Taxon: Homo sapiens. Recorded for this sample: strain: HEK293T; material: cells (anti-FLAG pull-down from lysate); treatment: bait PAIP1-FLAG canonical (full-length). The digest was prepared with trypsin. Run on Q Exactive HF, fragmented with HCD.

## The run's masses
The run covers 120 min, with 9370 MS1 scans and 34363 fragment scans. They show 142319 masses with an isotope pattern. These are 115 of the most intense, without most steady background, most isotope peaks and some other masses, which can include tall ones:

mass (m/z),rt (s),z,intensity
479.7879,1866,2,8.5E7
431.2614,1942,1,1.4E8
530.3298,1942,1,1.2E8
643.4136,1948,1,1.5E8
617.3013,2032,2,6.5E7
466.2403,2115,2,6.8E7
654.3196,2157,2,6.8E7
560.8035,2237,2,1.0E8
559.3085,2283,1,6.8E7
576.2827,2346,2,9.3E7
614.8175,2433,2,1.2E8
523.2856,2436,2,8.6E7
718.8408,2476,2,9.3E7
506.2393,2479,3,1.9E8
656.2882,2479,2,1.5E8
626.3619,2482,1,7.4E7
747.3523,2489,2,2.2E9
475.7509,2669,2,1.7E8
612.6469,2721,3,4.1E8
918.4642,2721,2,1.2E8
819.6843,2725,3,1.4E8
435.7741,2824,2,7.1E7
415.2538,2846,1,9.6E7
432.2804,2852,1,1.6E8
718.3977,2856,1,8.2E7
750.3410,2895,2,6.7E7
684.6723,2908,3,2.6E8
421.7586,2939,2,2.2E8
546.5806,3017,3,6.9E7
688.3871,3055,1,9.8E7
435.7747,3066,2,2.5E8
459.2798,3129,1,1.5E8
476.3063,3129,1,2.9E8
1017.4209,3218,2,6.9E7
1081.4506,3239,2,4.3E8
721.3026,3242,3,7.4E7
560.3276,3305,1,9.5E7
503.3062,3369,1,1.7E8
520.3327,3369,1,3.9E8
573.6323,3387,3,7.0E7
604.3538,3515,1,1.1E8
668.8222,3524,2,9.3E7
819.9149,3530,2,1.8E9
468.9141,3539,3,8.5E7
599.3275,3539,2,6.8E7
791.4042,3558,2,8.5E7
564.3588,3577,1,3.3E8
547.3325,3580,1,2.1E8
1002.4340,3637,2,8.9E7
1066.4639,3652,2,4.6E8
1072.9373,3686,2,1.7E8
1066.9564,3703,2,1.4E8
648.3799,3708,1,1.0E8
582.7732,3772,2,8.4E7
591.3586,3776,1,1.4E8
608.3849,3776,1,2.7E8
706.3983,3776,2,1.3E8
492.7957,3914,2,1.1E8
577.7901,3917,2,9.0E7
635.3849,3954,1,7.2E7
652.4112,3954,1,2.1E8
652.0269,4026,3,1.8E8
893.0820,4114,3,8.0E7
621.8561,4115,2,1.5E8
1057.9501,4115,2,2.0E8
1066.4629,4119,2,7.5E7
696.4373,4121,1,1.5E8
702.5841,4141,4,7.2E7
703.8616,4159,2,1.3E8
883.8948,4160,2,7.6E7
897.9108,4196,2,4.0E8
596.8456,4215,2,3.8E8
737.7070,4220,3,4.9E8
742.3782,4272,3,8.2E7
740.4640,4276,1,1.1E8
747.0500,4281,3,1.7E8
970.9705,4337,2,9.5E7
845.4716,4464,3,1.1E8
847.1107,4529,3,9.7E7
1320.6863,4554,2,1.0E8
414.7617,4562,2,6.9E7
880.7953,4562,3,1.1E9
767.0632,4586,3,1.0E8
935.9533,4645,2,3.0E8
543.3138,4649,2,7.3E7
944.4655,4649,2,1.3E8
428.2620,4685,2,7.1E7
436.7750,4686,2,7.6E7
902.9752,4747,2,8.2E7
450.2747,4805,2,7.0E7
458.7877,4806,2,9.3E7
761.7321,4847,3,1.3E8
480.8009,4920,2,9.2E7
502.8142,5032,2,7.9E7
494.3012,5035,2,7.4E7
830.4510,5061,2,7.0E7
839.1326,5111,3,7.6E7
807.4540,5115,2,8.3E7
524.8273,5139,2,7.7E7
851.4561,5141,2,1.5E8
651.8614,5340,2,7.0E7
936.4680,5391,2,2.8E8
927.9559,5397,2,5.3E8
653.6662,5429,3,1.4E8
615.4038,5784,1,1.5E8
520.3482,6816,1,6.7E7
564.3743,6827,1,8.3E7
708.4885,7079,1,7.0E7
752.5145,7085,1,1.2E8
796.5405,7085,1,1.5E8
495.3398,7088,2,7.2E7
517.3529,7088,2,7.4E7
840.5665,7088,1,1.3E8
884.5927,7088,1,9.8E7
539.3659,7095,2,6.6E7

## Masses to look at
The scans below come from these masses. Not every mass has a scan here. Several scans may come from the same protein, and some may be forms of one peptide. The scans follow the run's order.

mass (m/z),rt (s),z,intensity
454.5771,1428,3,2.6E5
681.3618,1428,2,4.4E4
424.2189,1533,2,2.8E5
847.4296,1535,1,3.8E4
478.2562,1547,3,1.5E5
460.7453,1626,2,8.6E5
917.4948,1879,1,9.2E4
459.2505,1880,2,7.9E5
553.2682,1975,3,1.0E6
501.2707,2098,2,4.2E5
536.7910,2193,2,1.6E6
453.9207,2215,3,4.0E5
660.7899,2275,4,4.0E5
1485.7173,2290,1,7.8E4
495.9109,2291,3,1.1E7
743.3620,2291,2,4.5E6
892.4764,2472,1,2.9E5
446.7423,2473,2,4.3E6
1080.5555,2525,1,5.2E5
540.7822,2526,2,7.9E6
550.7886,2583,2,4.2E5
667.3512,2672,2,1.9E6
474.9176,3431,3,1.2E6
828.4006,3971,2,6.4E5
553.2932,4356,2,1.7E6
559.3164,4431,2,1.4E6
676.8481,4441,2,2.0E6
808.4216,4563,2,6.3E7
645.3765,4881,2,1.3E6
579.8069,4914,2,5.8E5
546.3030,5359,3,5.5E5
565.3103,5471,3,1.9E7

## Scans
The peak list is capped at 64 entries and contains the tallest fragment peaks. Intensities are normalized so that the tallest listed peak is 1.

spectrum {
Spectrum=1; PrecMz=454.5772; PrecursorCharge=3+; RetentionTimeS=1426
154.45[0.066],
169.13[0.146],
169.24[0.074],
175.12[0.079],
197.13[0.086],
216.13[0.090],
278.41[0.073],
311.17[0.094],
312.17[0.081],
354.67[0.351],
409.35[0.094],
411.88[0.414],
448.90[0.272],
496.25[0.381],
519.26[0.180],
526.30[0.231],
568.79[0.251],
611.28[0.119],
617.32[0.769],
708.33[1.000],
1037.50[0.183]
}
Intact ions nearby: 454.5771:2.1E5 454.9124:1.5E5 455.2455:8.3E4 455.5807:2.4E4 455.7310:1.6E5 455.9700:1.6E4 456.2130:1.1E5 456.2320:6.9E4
Candidate: KPVNSKPDSAYR
Match probability: 99%
Source protein: Fatty acid CoA ligase Acsl3 (ACSL3, O95573)
Peak annotations:
m/z 169.13: int. PV-CO
m/z 175.12: y1
m/z 197.13: int. PV
m/z 216.13: int. SK
m/z 311.17: int. PVN
m/z 354.67: y6++
m/z 411.88: y11+++
m/z 448.90: prec-NH3+++
m/z 496.25: y4
m/z 519.26: y9++
m/z 526.30: b5
m/z 568.79: y10++
m/z 611.28: y5
m/z 617.32: y11++
m/z 708.33: y6
m/z 1037.50: y9

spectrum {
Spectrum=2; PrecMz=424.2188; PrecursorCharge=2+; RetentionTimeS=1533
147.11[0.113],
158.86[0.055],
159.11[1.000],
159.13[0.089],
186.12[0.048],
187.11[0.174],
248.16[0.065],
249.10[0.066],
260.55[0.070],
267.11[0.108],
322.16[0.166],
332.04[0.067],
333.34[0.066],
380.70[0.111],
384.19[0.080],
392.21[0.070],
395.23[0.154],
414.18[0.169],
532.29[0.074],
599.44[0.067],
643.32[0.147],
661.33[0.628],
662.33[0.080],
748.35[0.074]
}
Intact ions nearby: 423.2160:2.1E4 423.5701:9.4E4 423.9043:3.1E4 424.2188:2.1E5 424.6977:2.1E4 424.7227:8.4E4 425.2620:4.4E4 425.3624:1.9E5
Candidate: SVEHFTK
Match probability: 99%
Source protein: eIF5-mimic protein 2 (BZW1, Q7L1Q6)
Peak annotations:
m/z 147.11: y1
m/z 159.11: a2
m/z 187.11: b2
m/z 248.16: y2
m/z 249.10: int. EH-H2O
m/z 267.11: int. EH
m/z 322.16: y5-H2O++
m/z 380.70: y6++
m/z 395.23: y3
m/z 414.18: int. EHF
m/z 532.29: y4
m/z 643.32: y5-H2O
m/z 661.33: y5

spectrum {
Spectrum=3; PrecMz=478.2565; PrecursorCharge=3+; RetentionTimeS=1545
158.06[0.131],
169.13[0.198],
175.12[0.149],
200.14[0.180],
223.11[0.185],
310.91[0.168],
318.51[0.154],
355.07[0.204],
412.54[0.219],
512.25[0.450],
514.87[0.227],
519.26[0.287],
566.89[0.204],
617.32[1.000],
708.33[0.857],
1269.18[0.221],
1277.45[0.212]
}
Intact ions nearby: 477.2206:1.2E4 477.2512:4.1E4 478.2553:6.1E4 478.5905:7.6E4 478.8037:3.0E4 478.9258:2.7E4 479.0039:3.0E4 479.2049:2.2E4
Compared with scan 1, the neutral mass is about 71.04 Da heavier. Recurring here: that scan's y1, y6, y9++ and y11++.
Candidate: AKPVNSKPDSAYR
Match probability: 90%
Source protein: Fatty acid CoA ligase Acsl3 (ACSL3, O95573)
Peak annotations:
m/z 175.12: y1
m/z 200.14: b2
m/z 519.26: y9++
m/z 617.32: y11++
m/z 708.33: y6

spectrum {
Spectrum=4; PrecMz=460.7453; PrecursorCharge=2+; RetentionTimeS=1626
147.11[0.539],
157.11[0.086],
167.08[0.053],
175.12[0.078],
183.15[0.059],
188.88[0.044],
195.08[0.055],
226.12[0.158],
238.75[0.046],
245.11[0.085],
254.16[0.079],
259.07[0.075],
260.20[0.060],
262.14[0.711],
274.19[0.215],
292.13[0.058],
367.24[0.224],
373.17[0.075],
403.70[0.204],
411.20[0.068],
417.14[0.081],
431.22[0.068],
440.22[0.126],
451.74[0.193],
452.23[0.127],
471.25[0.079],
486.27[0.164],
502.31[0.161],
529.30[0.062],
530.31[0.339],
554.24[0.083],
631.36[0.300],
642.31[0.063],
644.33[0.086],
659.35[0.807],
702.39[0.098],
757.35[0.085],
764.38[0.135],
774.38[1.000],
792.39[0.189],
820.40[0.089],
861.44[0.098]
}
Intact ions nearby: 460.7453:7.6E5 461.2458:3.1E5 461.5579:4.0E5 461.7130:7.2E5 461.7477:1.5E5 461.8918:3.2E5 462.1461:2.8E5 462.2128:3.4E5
Candidate: RPIYEDK
Match probability: 99%
Source protein: Eukaryotic translation initiation factor 5B (EIF5B, O60841)
Peak annotations:
m/z 147.11: y1
m/z 245.11: y2-NH3
m/z 254.16: b2
m/z 262.14: y2
m/z 367.24: b3
m/z 373.17: y3-H2O
m/z 451.74: prec-H2O++
m/z 452.23: prec-NH3++
m/z 502.31: a4
m/z 530.31: b4
m/z 554.24: y4
m/z 631.36: a5
m/z 659.35: b5
m/z 757.35: b6-NH3
m/z 764.38: y6
m/z 774.38: b6

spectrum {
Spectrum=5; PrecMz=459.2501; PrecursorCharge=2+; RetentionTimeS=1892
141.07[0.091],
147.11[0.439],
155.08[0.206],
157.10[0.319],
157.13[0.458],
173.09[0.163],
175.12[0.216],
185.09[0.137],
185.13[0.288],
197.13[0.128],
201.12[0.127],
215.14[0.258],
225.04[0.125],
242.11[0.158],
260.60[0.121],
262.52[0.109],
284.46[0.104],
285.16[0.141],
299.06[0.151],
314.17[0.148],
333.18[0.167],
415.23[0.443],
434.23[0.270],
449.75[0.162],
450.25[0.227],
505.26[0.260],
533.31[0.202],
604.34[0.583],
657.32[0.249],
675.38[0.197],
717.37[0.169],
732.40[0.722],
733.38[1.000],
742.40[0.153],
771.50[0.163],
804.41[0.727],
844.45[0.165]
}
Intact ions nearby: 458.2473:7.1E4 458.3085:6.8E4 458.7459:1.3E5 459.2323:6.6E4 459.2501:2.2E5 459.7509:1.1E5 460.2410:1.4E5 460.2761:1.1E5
Candidate: LAEVATGEK
Match probability: 99%
Source protein: 14-3-3 protein gamma (YWHAG, P61981)
Peak annotations:
m/z 147.11: y1
m/z 155.08: int. AT-H2O
m/z 157.13: a2
m/z 173.09: int. AT
m/z 185.13: b2
m/z 314.17: b3
m/z 333.18: y3
m/z 434.23: y4
m/z 450.25: prec-H2O++
m/z 505.26: y5
m/z 604.34: y6
m/z 733.38: y7
m/z 804.41: y8

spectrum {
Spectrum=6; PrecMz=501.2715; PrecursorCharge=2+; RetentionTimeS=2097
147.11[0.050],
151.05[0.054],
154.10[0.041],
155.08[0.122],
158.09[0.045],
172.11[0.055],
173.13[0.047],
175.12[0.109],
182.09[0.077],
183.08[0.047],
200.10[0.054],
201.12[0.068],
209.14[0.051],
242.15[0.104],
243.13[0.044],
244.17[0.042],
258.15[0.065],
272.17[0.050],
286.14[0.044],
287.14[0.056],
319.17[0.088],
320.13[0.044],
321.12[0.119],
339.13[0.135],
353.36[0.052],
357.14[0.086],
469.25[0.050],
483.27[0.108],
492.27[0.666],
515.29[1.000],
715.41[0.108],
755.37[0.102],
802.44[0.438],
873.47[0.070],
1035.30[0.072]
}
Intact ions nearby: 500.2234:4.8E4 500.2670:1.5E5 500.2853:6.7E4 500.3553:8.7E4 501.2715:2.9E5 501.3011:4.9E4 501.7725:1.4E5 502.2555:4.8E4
Candidate: QASSIPVGSR
Match probability: 99%
Source protein: Tubulin-folding cofactor B (TBCB, Q99426)
Peak annotations:
m/z 158.09: y1-NH3
m/z 172.11: a2
m/z 173.13: int. SI-CO
m/z 175.12: y1
m/z 182.09: b2-H2O
m/z 183.08: b2-NH3
m/z 200.10: b2
m/z 201.12: int. SI
m/z 258.15: y5++
m/z 287.14: b3
m/z 319.17: y3
m/z 357.14: b4-NH3
m/z 469.25: b5-H2O
m/z 492.27: prec-H2O++
m/z 515.29: y5
m/z 715.41: y7
m/z 802.44: y8
m/z 873.47: y9

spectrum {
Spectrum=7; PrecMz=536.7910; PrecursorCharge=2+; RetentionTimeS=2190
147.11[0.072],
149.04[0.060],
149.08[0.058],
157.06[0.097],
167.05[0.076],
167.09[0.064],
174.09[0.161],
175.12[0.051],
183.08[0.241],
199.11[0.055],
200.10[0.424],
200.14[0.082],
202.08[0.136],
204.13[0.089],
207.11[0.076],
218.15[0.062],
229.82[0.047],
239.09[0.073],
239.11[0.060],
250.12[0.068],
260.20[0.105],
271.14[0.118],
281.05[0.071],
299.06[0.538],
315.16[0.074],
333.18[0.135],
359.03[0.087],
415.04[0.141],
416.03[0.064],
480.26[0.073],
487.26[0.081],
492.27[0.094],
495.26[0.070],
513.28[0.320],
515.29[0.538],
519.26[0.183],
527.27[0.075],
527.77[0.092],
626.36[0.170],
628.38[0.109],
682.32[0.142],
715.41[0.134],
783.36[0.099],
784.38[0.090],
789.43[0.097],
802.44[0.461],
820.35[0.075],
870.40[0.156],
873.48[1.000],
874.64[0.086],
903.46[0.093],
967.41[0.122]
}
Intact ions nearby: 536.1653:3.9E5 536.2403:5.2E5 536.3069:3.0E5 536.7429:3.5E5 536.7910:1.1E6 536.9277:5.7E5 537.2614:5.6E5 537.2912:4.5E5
Relative to scan 6, the neutral mass is about 71.04 Da heavier. Recurring here: scan 6's y1, y5, y7, y8 and y9. Moved by the same mass: scan 6's b2 to 271.14 (b3 here).
Candidate: AQASSIPVGSR
Match probability: 99%
Source protein: Tubulin-folding cofactor B (TBCB, Q99426)
Peak annotations:
m/z 175.12: y1
m/z 183.08: b2-NH3
m/z 200.10: b2
m/z 271.14: b3
m/z 492.27: y10-H2O++
m/z 515.29: y5
m/z 628.38: y6
m/z 715.41: y7
m/z 802.44: y8
m/z 873.48: y9
Probably co-isolated: M[Oxidation]KETAENYLGHTAK, 3+, precursor 536.93. Ions: y1 147.11, y2 218.15, y5 513.28, y6 626.36, y7 789.43, b7 820.35

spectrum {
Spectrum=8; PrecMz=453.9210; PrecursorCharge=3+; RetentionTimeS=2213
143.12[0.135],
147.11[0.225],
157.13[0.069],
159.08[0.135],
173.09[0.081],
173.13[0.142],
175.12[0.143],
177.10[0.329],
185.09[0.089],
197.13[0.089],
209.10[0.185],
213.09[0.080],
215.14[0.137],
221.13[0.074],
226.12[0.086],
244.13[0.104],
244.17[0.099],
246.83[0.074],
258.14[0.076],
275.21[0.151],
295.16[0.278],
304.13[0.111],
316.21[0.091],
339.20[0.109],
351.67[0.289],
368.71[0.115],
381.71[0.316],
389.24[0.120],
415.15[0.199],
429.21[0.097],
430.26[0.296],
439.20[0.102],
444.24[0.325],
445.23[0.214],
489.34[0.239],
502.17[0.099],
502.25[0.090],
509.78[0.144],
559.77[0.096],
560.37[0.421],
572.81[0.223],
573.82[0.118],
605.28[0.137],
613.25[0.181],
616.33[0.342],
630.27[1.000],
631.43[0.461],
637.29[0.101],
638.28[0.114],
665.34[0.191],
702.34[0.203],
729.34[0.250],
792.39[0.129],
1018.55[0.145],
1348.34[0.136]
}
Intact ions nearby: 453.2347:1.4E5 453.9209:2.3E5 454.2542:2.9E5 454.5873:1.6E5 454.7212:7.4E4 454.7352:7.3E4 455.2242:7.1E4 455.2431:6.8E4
Candidate: KSPDSDVAATLKK
Match probability: 99%
Source protein: Eukaryotic translation initiation factor 5B (EIF5B, O60841)
Peak annotations:
m/z 147.11: y1
m/z 226.12: int. AAT-H2O
m/z 244.13: int. AAT
m/z 275.21: y2
m/z 316.21: y6++
m/z 415.15: int. PDSD
m/z 489.34: y4
m/z 560.37: y5
m/z 572.81: y11++
m/z 616.33: y12++
m/z 630.27: b6
m/z 729.34: b7

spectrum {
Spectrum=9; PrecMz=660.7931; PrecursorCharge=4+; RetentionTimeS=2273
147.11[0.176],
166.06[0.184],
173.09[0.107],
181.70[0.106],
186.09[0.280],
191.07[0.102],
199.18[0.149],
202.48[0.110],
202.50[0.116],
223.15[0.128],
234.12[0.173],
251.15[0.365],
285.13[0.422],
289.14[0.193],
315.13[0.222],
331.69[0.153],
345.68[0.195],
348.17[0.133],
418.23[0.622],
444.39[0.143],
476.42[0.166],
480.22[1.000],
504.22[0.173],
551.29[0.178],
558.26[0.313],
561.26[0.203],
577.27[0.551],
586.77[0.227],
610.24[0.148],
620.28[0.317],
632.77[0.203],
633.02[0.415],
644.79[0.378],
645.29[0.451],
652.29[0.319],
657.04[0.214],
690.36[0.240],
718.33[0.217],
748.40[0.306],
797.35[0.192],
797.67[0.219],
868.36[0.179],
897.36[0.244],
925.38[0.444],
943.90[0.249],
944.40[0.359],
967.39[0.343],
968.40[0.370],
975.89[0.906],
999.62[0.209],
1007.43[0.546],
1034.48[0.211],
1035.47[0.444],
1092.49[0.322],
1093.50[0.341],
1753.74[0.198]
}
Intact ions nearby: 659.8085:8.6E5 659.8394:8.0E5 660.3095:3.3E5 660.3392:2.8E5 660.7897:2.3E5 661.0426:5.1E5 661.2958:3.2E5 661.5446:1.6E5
Candidate: LHDNPLTDENKEHEADTANM[Oxidation]SDK
Match probability: 99%
Source protein: N-alpha-acetyltransferase 15, NatA auxiliary subunit (NAA15, Q9BXJ9)
Peak annotations:
m/z 147.11: y1
m/z 173.09: int. TA
m/z 186.09: int. AN
m/z 223.15: a2
m/z 251.15: b2
m/z 289.14: b5++
m/z 345.68: b6++
m/z 348.17: b3-H2O
m/z 480.22: b4
m/z 558.26: b14+++
m/z 577.27: b5
m/z 610.24: y5
m/z 620.28: b16+++
m/z 644.79: prec-CH4SO++++
m/z 690.36: b6
m/z 718.33: y7-CH4SO
m/z 797.35: y21+++
m/z 897.36: y8
m/z 925.38: y16++
m/z 943.90: y17-CH4SO++
m/z 944.40: y17-CH4SO++ 13C
m/z 967.39: y17-NH3++
m/z 968.40: y9
m/z 975.89: y17++
m/z 1007.43: b18-NH3++
m/z 1035.47: b9

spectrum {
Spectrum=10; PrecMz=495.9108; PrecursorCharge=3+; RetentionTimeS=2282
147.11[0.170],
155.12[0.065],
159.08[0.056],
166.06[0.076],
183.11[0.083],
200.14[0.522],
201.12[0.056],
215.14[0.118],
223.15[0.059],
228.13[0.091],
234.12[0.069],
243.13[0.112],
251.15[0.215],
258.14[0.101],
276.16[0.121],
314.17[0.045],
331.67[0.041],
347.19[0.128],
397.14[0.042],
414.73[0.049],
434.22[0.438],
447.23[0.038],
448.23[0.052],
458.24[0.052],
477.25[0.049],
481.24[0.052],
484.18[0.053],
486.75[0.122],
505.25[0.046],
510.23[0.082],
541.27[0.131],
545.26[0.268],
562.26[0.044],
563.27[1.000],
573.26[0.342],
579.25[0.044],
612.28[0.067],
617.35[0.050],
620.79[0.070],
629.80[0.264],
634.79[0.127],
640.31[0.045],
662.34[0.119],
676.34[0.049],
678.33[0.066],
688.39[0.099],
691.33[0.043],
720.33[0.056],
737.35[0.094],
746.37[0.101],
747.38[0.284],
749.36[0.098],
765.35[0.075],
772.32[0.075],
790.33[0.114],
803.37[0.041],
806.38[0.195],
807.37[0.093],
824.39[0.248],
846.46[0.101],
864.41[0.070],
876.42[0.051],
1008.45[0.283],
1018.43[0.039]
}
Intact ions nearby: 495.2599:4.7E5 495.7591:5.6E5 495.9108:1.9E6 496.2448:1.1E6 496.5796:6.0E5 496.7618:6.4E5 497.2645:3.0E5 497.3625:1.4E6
Candidate: NIIHGSDSVESAEK
Match probability: 99%
Source protein: Nucleoside diphosphate kinase A (NME1, P15531)
Peak annotations:
m/z 147.11: y1
m/z 159.08: int. SA
m/z 200.14: a2
m/z 223.15: int. IH-CO
m/z 228.13: b2
m/z 251.15: int. IH
m/z 258.14: y2-H2O
m/z 276.16: y2
m/z 331.67: y6++
m/z 347.19: y3
m/z 397.14: int. HGSD
m/z 434.22: y4
m/z 545.26: y5-H2O
m/z 563.27: y5
m/z 573.26: y11++
m/z 620.79: y12-H2O++
m/z 629.80: y12++
m/z 662.34: y6
m/z 720.33: b7-NH3
m/z 737.35: b7
m/z 749.36: y7
m/z 806.38: b8-H2O
m/z 807.37: b8-NH3
m/z 824.39: b8
m/z 1008.45: y10

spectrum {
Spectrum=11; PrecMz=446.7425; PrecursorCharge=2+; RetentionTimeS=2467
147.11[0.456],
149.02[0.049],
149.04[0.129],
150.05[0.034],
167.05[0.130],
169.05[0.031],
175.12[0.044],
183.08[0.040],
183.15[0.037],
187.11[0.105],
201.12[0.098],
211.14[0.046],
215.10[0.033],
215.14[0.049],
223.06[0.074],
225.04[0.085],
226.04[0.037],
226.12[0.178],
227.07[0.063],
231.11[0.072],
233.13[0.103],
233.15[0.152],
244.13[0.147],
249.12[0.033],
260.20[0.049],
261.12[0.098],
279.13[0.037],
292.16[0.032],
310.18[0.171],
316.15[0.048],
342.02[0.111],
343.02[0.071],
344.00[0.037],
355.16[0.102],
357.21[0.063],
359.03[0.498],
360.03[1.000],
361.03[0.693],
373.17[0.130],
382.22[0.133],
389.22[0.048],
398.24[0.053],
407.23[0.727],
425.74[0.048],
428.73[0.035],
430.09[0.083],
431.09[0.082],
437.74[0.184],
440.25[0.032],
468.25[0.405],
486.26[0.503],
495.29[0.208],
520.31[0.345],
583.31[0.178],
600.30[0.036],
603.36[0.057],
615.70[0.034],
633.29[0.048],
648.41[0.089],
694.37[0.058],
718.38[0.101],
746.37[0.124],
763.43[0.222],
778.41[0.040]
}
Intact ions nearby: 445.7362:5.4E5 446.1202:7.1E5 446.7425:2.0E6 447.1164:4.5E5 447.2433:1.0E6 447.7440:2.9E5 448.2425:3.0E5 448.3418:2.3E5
Candidate: [Acetyl]-SDKLPYK
Match probability: 99%
Source protein: Adenosylhomocysteinase (AHCY, P23526)
Peak annotations:
m/z 147.11: y1
m/z 183.15: int. LP-CO
m/z 211.14: int. LP
m/z 227.07: b2-H2O
m/z 233.13: int. PY-CO
m/z 244.13: int. DK
m/z 261.12: int. PY
m/z 292.16: b5++
m/z 310.18: y2
m/z 355.16: b3-H2O
m/z 357.21: int. DKL
m/z 373.17: b3
m/z 382.22: y6++
m/z 389.22: y3-H2O
m/z 407.23: y3
m/z 437.74: prec-H2O++
m/z 468.25: b4-H2O
m/z 486.26: b4
m/z 520.31: y4
m/z 583.31: b5
m/z 648.41: y5
m/z 718.38: a6
m/z 746.37: b6
m/z 763.43: y6

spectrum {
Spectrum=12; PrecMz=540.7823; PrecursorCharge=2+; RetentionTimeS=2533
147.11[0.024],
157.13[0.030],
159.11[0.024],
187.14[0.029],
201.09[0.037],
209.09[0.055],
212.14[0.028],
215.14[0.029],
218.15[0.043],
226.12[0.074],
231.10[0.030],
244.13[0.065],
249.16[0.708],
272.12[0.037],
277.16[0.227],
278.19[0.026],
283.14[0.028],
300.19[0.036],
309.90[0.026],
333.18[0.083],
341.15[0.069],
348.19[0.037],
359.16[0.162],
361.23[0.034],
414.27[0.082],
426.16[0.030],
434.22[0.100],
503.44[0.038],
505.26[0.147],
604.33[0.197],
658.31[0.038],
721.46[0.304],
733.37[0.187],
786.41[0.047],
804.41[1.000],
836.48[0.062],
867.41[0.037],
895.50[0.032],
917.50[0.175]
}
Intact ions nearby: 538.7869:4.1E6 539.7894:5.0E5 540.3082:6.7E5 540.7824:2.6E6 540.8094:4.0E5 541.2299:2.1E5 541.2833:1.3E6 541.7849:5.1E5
Compared with scan 5, this peptide measures about 163.06 Da heavier. The peaks in common include scan 5's y1, y3, y4, y5, y6, y7 and y8. Shifted by that mass: that scan's b2 to 348.19 (b3 here).
Candidate: YLAEVATGEK
Match probability: 99%
Source protein: 14-3-3 protein gamma (YWHAG, P61981)
Peak annotations:
m/z 147.11: y1
m/z 201.09: int. AE
m/z 244.13: y5-H2O++
m/z 249.16: a2
m/z 277.16: b2
m/z 333.18: y3
m/z 348.19: b3
m/z 359.16: int. ATGE
m/z 434.22: y4
m/z 505.26: y5
m/z 604.33: y6
m/z 733.37: y7
m/z 786.41: y8-H2O
m/z 804.41: y8
m/z 917.50: y9

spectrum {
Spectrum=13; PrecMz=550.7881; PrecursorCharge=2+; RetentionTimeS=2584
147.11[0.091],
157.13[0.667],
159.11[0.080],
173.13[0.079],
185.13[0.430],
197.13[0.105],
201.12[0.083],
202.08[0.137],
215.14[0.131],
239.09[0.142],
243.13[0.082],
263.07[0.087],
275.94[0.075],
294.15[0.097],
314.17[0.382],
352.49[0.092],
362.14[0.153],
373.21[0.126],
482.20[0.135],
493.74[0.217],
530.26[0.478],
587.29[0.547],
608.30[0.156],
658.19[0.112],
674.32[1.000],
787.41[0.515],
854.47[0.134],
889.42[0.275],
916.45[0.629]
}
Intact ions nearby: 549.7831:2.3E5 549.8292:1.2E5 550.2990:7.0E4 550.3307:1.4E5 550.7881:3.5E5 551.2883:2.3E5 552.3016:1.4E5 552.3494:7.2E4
Candidate: AIELSGPGGGSR
Match probability: 90%
Source protein: ER membrane protein complex subunit 4 (EMC4, Q5J8M3)
Peak annotations:
m/z 157.13: a2
m/z 173.13: int. LS-CO
m/z 185.13: b2
m/z 201.12: int. LS
m/z 202.08: int. GGS
m/z 215.14: int. IE-CO
m/z 243.13: int. IE
m/z 294.15: y7++
m/z 314.17: b3
m/z 530.26: y6
m/z 587.29: y7
m/z 674.32: y8
m/z 787.41: y9
m/z 916.45: y10

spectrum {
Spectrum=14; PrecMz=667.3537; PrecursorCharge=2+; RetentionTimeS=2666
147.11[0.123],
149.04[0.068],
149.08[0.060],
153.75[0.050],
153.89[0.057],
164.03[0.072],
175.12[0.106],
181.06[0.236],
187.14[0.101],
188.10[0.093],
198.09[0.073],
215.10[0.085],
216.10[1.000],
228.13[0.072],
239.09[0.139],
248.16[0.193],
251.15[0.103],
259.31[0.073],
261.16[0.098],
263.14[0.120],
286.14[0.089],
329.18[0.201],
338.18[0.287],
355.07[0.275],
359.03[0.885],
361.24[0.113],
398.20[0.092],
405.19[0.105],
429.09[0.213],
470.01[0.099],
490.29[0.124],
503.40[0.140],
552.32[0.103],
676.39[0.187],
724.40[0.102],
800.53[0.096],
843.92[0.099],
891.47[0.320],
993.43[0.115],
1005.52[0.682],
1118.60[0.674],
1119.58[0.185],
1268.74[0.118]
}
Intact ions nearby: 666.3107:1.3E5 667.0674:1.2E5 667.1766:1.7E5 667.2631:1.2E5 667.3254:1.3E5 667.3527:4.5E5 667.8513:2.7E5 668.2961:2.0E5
Candidate: SQLNSQSVEITK
Match probability: 99%
Source protein: General vesicular transport factor p115 (USO1, O60763)
Peak annotations:
m/z 147.11: y1
m/z 188.10: a2
m/z 198.09: b2-H2O
m/z 216.10: b2
m/z 228.13: int. LN
m/z 248.16: y2
m/z 329.18: b3
m/z 361.24: y3
m/z 490.29: y4
m/z 891.47: y8
m/z 1005.52: y9
m/z 1118.60: y10

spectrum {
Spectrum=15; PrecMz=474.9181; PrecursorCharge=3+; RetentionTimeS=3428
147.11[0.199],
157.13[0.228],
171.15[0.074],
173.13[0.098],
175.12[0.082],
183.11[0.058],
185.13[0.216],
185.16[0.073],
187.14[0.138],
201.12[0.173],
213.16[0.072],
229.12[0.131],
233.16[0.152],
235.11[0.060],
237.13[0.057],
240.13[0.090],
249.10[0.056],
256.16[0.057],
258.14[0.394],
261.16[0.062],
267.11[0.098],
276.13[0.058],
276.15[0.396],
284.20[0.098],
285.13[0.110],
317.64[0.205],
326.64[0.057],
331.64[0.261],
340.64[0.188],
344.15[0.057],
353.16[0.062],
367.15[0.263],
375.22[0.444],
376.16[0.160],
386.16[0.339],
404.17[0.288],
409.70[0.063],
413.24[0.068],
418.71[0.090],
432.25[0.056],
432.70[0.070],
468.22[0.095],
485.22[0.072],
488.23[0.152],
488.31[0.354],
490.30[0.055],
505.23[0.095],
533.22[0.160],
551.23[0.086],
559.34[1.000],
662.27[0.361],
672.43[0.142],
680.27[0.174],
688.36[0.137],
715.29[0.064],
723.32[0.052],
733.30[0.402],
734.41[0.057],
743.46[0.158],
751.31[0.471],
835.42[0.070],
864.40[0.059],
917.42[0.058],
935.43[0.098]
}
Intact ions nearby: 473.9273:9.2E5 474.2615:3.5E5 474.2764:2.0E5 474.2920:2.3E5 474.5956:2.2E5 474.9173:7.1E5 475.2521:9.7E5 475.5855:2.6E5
Candidate: EHHFEAIALVEK
Match probability: 99%
Source protein: Aflatoxin B1 aldehyde reductase member 2 (AKR7A2, O43488)
Peak annotations:
m/z 147.11: y1
m/z 157.13: int. AI-CO
m/z 185.13: int. AI
m/z 185.16: int. LV-CO
m/z 201.12: int. VE-CO
m/z 213.16: int. LV
m/z 229.12: int. VE
m/z 249.10: b2-H2O
m/z 256.16: int. AIA
m/z 258.14: y2-H2O
m/z 267.11: b2
m/z 276.15: y2
m/z 284.20: int. ALV
m/z 285.13: int. HF
m/z 331.64: b5-H2O++
m/z 340.64: b5++
m/z 367.15: b6-H2O++
m/z 375.22: y3
m/z 376.16: b6++
m/z 386.16: b3-H2O
m/z 404.17: b3
m/z 413.24: int. ALVE
m/z 432.70: b7++
m/z 468.22: b8++
m/z 488.31: y4
m/z 533.22: b4-H2O
m/z 551.23: b4
m/z 559.34: y5
m/z 662.27: b5-H2O
m/z 672.43: y6
m/z 680.27: b5
m/z 723.32: a6
m/z 733.30: b6-H2O
m/z 743.46: y7
m/z 751.31: b6
m/z 864.40: b7
m/z 917.42: b8-H2O
m/z 935.43: b8

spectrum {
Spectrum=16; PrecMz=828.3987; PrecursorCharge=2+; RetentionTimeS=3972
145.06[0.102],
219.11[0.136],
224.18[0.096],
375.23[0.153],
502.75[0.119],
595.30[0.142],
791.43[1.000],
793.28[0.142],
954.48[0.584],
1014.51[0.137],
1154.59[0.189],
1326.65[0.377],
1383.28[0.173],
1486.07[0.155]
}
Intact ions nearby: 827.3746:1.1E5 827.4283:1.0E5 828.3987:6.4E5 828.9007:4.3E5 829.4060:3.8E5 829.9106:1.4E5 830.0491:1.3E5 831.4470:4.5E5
Candidate: GSGQGDSLYPVGYLDK
Match probability: 90%
Source protein: ER membrane protein complex subunit 4 (EMC4, Q5J8M3)
Peak annotations:
m/z 145.06: b2
m/z 375.23: y3
m/z 595.30: y5
m/z 791.43: y7
m/z 954.48: y8
m/z 1154.59: y10
m/z 1326.65: y12

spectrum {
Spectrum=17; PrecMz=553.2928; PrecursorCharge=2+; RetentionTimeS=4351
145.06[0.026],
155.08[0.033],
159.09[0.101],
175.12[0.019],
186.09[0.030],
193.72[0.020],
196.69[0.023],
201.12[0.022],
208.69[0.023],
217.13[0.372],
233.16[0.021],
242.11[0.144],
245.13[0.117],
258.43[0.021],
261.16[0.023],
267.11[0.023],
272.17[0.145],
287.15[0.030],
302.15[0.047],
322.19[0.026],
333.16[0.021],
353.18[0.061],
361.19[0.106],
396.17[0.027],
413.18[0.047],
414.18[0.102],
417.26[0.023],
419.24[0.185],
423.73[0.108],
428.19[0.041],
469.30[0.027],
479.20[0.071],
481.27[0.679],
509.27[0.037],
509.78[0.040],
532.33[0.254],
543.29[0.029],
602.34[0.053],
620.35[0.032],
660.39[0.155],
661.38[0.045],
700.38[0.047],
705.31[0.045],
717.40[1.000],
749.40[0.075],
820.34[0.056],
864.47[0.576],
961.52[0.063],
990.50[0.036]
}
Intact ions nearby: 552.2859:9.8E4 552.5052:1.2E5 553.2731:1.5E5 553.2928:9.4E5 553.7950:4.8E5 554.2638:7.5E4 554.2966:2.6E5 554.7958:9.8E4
Candidate: SGPFGQIFRP
Match probability: 50%
Lower-ranked matches: SGPFGQLFRP 50%
I/L variants: identical fragment masses.
Source protein: Tubulin beta chain (TUBB, P07437) (or a close relative)
Peak annotations, taking the likeliest candidate:
m/z 145.06: b2
m/z 155.08: int. GP
m/z 186.09: int. GQ
m/z 217.13: int. PF-CO
m/z 233.16: int. IF-CO
m/z 242.11: b3
m/z 245.13: int. PF
m/z 261.16: int. IF
m/z 272.17: y2
m/z 302.15: int. GPF
m/z 322.19: y5-NH3++
m/z 333.16: int. FGQ
m/z 417.26: int. IFR
m/z 419.24: y3
m/z 428.19: b5-H2O
m/z 481.27: y8++
m/z 509.78: y9++
m/z 532.33: y4
m/z 543.29: int. PFGQI
m/z 660.39: y5
m/z 700.38: y6-NH3
m/z 717.40: y6
m/z 864.47: y7
m/z 961.52: y8
m/z 990.50: b9

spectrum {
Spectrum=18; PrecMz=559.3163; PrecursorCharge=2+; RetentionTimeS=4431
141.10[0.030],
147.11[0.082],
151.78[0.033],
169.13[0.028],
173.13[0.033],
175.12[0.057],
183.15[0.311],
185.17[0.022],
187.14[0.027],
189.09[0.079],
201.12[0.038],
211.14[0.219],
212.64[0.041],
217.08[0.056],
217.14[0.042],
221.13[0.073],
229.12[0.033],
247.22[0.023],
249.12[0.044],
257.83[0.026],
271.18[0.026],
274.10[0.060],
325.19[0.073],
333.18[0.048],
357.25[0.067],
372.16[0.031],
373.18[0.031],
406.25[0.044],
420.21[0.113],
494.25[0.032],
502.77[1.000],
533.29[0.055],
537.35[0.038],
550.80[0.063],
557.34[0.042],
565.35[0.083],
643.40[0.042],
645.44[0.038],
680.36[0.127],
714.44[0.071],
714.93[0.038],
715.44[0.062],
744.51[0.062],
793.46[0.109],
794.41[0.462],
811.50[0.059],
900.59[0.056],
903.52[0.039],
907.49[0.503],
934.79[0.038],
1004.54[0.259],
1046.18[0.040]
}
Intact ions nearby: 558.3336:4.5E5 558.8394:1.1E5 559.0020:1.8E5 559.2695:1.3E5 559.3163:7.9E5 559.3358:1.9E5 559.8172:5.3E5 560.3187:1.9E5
Candidate: LPLNFLSGEK
Match probability: 99%
Source protein: N-alpha-acetyltransferase 15, NatA auxiliary subunit (NAA15, Q9BXJ9)
Peak annotations:
m/z 147.11: y1
m/z 173.13: int. LS-CO
m/z 183.15: a2
m/z 201.12: int. LS
m/z 211.14: b2
m/z 274.10: int. SGE
m/z 325.19: int. PLN
m/z 333.18: y3
m/z 420.21: y4
m/z 502.77: y9++
m/z 533.29: y5
m/z 550.80: prec-NH3++
m/z 680.36: y6
m/z 794.41: y7
m/z 907.49: y8
m/z 1004.54: y9

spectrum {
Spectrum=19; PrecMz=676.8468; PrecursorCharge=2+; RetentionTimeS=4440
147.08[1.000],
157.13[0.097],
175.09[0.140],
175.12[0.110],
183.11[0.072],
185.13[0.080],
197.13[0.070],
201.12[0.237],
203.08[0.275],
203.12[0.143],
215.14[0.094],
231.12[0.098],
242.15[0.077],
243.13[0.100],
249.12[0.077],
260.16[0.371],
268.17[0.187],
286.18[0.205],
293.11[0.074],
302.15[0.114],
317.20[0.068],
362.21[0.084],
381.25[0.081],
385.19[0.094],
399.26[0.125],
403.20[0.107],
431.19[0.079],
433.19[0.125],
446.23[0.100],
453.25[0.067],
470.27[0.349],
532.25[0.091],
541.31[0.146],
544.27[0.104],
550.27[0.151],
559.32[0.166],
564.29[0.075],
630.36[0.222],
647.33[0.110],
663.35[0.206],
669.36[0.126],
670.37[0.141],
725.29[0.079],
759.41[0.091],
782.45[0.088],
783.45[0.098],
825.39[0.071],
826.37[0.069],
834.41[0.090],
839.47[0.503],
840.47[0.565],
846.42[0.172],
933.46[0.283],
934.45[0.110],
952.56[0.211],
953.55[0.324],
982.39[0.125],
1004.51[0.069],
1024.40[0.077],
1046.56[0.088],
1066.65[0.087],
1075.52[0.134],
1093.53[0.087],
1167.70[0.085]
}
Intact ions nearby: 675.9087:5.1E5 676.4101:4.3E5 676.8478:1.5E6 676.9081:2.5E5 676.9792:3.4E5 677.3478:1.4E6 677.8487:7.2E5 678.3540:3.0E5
Candidate: MAVTFIGNSTAIQ
Match probability: 99%
Source protein: Tubulin beta chain (TUBB, P07437)
Peak annotations:
m/z 147.08: y1
m/z 175.09: a2
m/z 203.08: b2
m/z 242.15: y2-H2O
m/z 243.13: y2-NH3
m/z 260.16: y2
m/z 268.17: int. TAI-H2O
m/z 286.18: int. TAI
m/z 302.15: b3
m/z 362.21: int. TFI
m/z 385.19: b4-H2O
m/z 403.20: b4
m/z 532.25: b5-H2O
m/z 550.27: b5
m/z 663.35: b6
m/z 834.41: b8
m/z 933.46: y9-NH3
m/z 1075.52: b11-H2O
m/z 1093.53: b11

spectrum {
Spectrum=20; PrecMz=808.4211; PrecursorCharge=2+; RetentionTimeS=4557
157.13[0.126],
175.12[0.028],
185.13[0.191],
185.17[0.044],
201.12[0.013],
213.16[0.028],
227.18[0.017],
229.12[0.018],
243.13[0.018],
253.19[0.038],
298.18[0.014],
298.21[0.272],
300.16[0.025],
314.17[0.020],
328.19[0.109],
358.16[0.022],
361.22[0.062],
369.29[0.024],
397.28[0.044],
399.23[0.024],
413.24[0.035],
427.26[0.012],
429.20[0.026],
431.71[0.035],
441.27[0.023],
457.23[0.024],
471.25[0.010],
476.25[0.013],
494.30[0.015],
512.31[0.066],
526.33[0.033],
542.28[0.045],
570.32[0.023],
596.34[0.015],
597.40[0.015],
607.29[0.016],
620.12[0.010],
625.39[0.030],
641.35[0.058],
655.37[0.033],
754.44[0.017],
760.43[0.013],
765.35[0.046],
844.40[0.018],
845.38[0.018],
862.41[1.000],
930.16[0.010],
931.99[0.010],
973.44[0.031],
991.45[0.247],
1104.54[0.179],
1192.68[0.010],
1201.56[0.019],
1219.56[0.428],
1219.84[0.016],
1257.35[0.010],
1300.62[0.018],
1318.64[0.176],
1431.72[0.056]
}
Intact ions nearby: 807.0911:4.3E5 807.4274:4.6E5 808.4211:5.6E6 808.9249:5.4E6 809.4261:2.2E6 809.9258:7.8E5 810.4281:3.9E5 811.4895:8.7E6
Candidate: AILVDLEPGTMDSVR
Match probability: 99%
Source protein: Tubulin beta chain (TUBB, P07437) (or a close relative)
Peak annotations:
m/z 157.13: a2
m/z 175.12: y1
m/z 185.13: b2
m/z 185.17: int. LV-CO
m/z 201.12: int. DL-CO
m/z 213.16: int. LV
m/z 227.18: int. IL
m/z 229.12: int. DL
m/z 243.13: int. LE
m/z 298.21: b3
m/z 328.19: int. LVD
m/z 358.16: int. DLE
m/z 361.22: y3
m/z 369.29: a4
m/z 397.28: b4
m/z 431.71: y8++
m/z 441.27: int. ILVD
m/z 457.23: int. VDLE
m/z 476.25: y4
m/z 494.30: b5-H2O
m/z 512.31: b5
m/z 597.40: a6
m/z 607.29: y5
m/z 625.39: b6
m/z 754.44: b7
m/z 765.35: y7
m/z 844.40: y8-H2O
m/z 845.38: y8-NH3
m/z 862.41: y8
m/z 973.44: y9-H2O
m/z 991.45: y9
m/z 1104.54: y10
m/z 1201.56: y11-H2O
m/z 1219.56: y11
m/z 1300.62: y12-H2O
m/z 1318.64: y12
m/z 1431.72: y13

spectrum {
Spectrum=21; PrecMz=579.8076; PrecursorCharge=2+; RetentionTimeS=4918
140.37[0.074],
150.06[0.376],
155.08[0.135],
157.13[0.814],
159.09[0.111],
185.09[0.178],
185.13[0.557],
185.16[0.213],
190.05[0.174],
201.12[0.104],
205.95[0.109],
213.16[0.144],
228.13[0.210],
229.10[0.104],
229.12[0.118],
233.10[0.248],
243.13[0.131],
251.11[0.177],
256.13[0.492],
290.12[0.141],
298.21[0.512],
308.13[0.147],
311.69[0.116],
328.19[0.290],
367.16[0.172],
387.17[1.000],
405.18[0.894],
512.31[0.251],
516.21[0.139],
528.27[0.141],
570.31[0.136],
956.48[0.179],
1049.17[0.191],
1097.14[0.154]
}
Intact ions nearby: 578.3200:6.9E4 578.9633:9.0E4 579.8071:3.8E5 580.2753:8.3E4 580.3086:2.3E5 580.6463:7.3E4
Compared with scan 20, this peptide measures about 457.23 Da lighter. The peaks in common include scan 20's b2, b3 and b5. Moved by the same mass: that scan's y5 to 150.06 (y1 here), y7 to 308.13 (y3 here), y8 to 405.18 (y4 here).
Candidate: AILVDLEPGTM
Match probability: 99%
Source protein: Tubulin beta chain (TUBB, P07437) (or a close relative)
Peak annotations:
m/z 150.06: y1
m/z 155.08: int. PG
m/z 157.13: a2
m/z 185.13: b2
m/z 185.16: int. LV-CO
m/z 201.12: int. DL-CO
m/z 213.16: int. LV
m/z 229.12: int. DL
m/z 233.10: y2-H2O
m/z 243.13: int. LE
m/z 251.11: y2
m/z 256.13: int. PGT
m/z 290.12: y3-H2O
m/z 298.21: b3
m/z 308.13: y3
m/z 328.19: int. LVD
m/z 387.17: y4-H2O
m/z 405.18: y4
m/z 512.31: b5
m/z 516.21: y5-H2O
m/z 956.48: y9-H2O

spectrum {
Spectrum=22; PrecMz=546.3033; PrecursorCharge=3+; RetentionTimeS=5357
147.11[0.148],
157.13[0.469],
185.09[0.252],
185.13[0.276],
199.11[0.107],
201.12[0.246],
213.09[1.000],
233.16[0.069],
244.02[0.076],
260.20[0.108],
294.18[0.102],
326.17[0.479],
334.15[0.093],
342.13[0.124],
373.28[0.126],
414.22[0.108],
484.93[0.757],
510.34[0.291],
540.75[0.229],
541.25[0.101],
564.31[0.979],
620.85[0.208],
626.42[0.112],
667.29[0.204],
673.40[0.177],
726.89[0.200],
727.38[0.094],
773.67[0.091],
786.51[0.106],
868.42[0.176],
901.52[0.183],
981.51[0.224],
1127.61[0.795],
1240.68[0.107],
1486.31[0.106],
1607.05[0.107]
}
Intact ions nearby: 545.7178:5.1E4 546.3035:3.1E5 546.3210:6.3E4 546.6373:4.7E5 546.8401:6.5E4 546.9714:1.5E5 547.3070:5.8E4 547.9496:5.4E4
Candidate: LAPDLPEDLYHLIK
Match probability: 99%
Source protein: Small ribosomal subunit protein uS15 (RPS13, P62277)
Peak annotations:
m/z 147.11: y1
m/z 157.13: a2
m/z 185.09: int. PD-CO
m/z 185.13: b2
m/z 213.09: int. PD
m/z 260.20: y2
m/z 326.17: int. PDL
m/z 342.13: int. PED
m/z 373.28: y3
m/z 484.93: y12+++
m/z 510.34: y4
m/z 564.31: y9++
m/z 620.85: y10++
m/z 667.29: int. PDLPED
m/z 673.40: y5
m/z 726.89: y12++
m/z 901.52: y7
m/z 1127.61: y9
m/z 1240.68: y10

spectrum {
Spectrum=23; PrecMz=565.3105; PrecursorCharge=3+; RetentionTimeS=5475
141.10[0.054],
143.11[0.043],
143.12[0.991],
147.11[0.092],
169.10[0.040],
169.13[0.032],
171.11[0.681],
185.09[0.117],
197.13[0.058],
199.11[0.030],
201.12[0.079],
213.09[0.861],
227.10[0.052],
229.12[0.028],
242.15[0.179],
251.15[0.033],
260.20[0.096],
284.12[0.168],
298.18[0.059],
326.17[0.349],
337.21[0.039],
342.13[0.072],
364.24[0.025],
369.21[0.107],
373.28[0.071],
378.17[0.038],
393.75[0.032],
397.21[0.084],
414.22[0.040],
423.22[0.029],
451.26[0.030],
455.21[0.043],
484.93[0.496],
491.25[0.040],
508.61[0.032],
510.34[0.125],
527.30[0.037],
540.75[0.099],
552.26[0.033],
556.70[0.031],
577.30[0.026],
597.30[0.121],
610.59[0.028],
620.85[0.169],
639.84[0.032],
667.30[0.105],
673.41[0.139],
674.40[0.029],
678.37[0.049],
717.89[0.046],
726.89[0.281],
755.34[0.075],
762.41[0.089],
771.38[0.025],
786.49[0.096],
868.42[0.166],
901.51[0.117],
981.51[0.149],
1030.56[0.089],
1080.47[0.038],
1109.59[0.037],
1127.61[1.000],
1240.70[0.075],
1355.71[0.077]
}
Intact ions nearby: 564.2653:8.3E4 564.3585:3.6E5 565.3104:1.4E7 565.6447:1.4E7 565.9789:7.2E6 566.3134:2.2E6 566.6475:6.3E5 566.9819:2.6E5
Compared with scan 22, this peptide measures about 57.02 Da heavier. Recurring here: that scan's y4, y5, y7, y9, y10, y10++, y12++ and y12+++. Moved by the same mass: scan 22's b2 to 242.15 (b3 here).
Candidate: GLAPDLPEDLYHLIK
Match probability: 99%
Source protein: Small ribosomal subunit protein uS15 (RPS13, P62277)
Peak annotations:
m/z 141.10: int. AP-CO
m/z 143.12: a2
m/z 147.11: y1
m/z 169.10: int. AP
m/z 171.11: b2
m/z 185.09: int. PD-CO
m/z 199.11: int. PE-CO
m/z 201.12: int. DL-CO
m/z 213.09: int. PD
m/z 227.10: int. PE
m/z 229.12: int. DL
m/z 242.15: b3
m/z 251.15: int. HL
m/z 260.20: y2
m/z 284.12: int. APD
m/z 326.17: int. PDL
m/z 337.21: y5++
m/z 342.13: int. PED
m/z 364.24: int. HLI
m/z 373.28: y3
m/z 393.75: y6++
m/z 397.21: int. LAPD
m/z 414.22: int. LYH
m/z 451.26: y7++
m/z 455.21: int. DLPE
m/z 484.93: y12+++
m/z 508.61: y13+++
m/z 510.34: y4
m/z 552.26: int. PDLPE
m/z 620.85: y10++
m/z 667.30: int. PDLPED
m/z 673.41: y5
m/z 678.37: y11++
m/z 717.89: y12-H2O++
m/z 726.89: y12++
m/z 755.34: int. PEDLYH
m/z 762.41: y13++
m/z 786.49: y6
m/z 901.51: y7
m/z 1030.56: y8
m/z 1109.59: y9-H2O
m/z 1127.61: y9
m/z 1240.70: y10
m/z 1355.71: y11

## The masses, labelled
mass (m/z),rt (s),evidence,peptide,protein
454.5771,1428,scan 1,KPVNSKPDSAYR,ACSL3
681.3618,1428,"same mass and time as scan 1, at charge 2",KPVNSKPDSAYR,ACSL3
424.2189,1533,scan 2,SVEHFTK,BZW1
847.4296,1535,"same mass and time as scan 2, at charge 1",SVEHFTK,BZW1
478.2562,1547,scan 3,AKPVNSKPDSAYR,ACSL3
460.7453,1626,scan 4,RPIYEDK,EIF5B
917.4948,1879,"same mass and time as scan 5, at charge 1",LAEVATGEK,YWHAG
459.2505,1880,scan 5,LAEVATGEK,YWHAG
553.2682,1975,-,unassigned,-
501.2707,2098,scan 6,QASSIPVGSR,TBCB
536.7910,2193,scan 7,AQASSIPVGSR,TBCB
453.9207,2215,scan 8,KSPDSDVAATLKK,EIF5B
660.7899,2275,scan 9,LHDNPLTDENKEHEADTANM[Oxidation]SDK,NAA15
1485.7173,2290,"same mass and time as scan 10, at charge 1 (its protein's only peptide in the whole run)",NIIHGSDSVESAEK,NME1 (rests on one peptide)
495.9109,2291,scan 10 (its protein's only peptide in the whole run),NIIHGSDSVESAEK,NME1 (rests on one peptide)
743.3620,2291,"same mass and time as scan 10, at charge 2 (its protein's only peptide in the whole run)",NIIHGSDSVESAEK,NME1 (rests on one peptide)
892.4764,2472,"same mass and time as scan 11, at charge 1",[Acetyl]-SDKLPYK,AHCY
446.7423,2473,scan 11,[Acetyl]-SDKLPYK,AHCY
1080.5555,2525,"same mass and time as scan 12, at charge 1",YLAEVATGEK,YWHAG
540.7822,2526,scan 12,YLAEVATGEK,YWHAG
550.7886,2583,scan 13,AIELSGPGGGSR,EMC4
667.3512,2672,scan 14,SQLNSQSVEITK,USO1
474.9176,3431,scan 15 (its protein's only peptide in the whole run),EHHFEAIALVEK,AKR7A2 (rests on one peptide)
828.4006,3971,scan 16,GSGQGDSLYPVGYLDK,EMC4
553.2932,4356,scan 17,SGPFGQIFRP (I or L uncertain),TUBB (or a close relative)
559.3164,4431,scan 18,LPLNFLSGEK,NAA15
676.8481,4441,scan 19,MAVTFIGNSTAIQ,TUBB
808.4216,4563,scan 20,AILVDLEPGTMDSVR,TUBB (or a close relative)
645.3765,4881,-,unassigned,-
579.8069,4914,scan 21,AILVDLEPGTM,TUBB (or a close relative)
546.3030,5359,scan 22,LAPDLPEDLYHLIK,RPS13
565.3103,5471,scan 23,GLAPDLPEDLYHLIK,RPS13

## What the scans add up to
- Scans 1 and 3: 2 peptides of Fatty acid CoA ligase Acsl3 (ACSL3, O95573). These scans cover residues 57-69 of its 720 residues.
- Scans 4 and 8: 2 peptides of Eukaryotic translation initiation factor 5B (EIF5B, O60841). These scans cover residues 443-449 and 766-778 of its 1220 residues.
- Scans 5 and 12: 2 peptides of 14-3-3 protein gamma (YWHAG, P61981). These scans cover residues 133-142 of its 247 residues.
- Scans 6 and 7: 2 peptides of Tubulin-folding cofactor B (TBCB, Q99426). These scans cover residues 154-164 of its 244 residues.
- Scans 9 and 18: 2 peptides of N-alpha-acetyltransferase 15, NatA auxiliary subunit (NAA15, Q9BXJ9). These scans cover residues 296-305 and 568-590 of its 866 residues.
- Scans 13 and 16: 2 peptides of ER membrane protein complex subunit 4 (EMC4, Q5J8M3). These scans cover residues 18-29 and 35-50 of its 183 residues.
- Scans 17, 19, 20 and 21: 4 peptides of Tubulin beta chain (TUBB, P07437). These scans cover residues 63-87 and 363-375 of its 444 residues. 3 of the peptides could also come from a close relative.
- Scans 22 and 23: 2 peptides of Small ribosomal subunit protein uS15 (RPS13, P62277). These scans cover residues 79-93 of its 151 residues.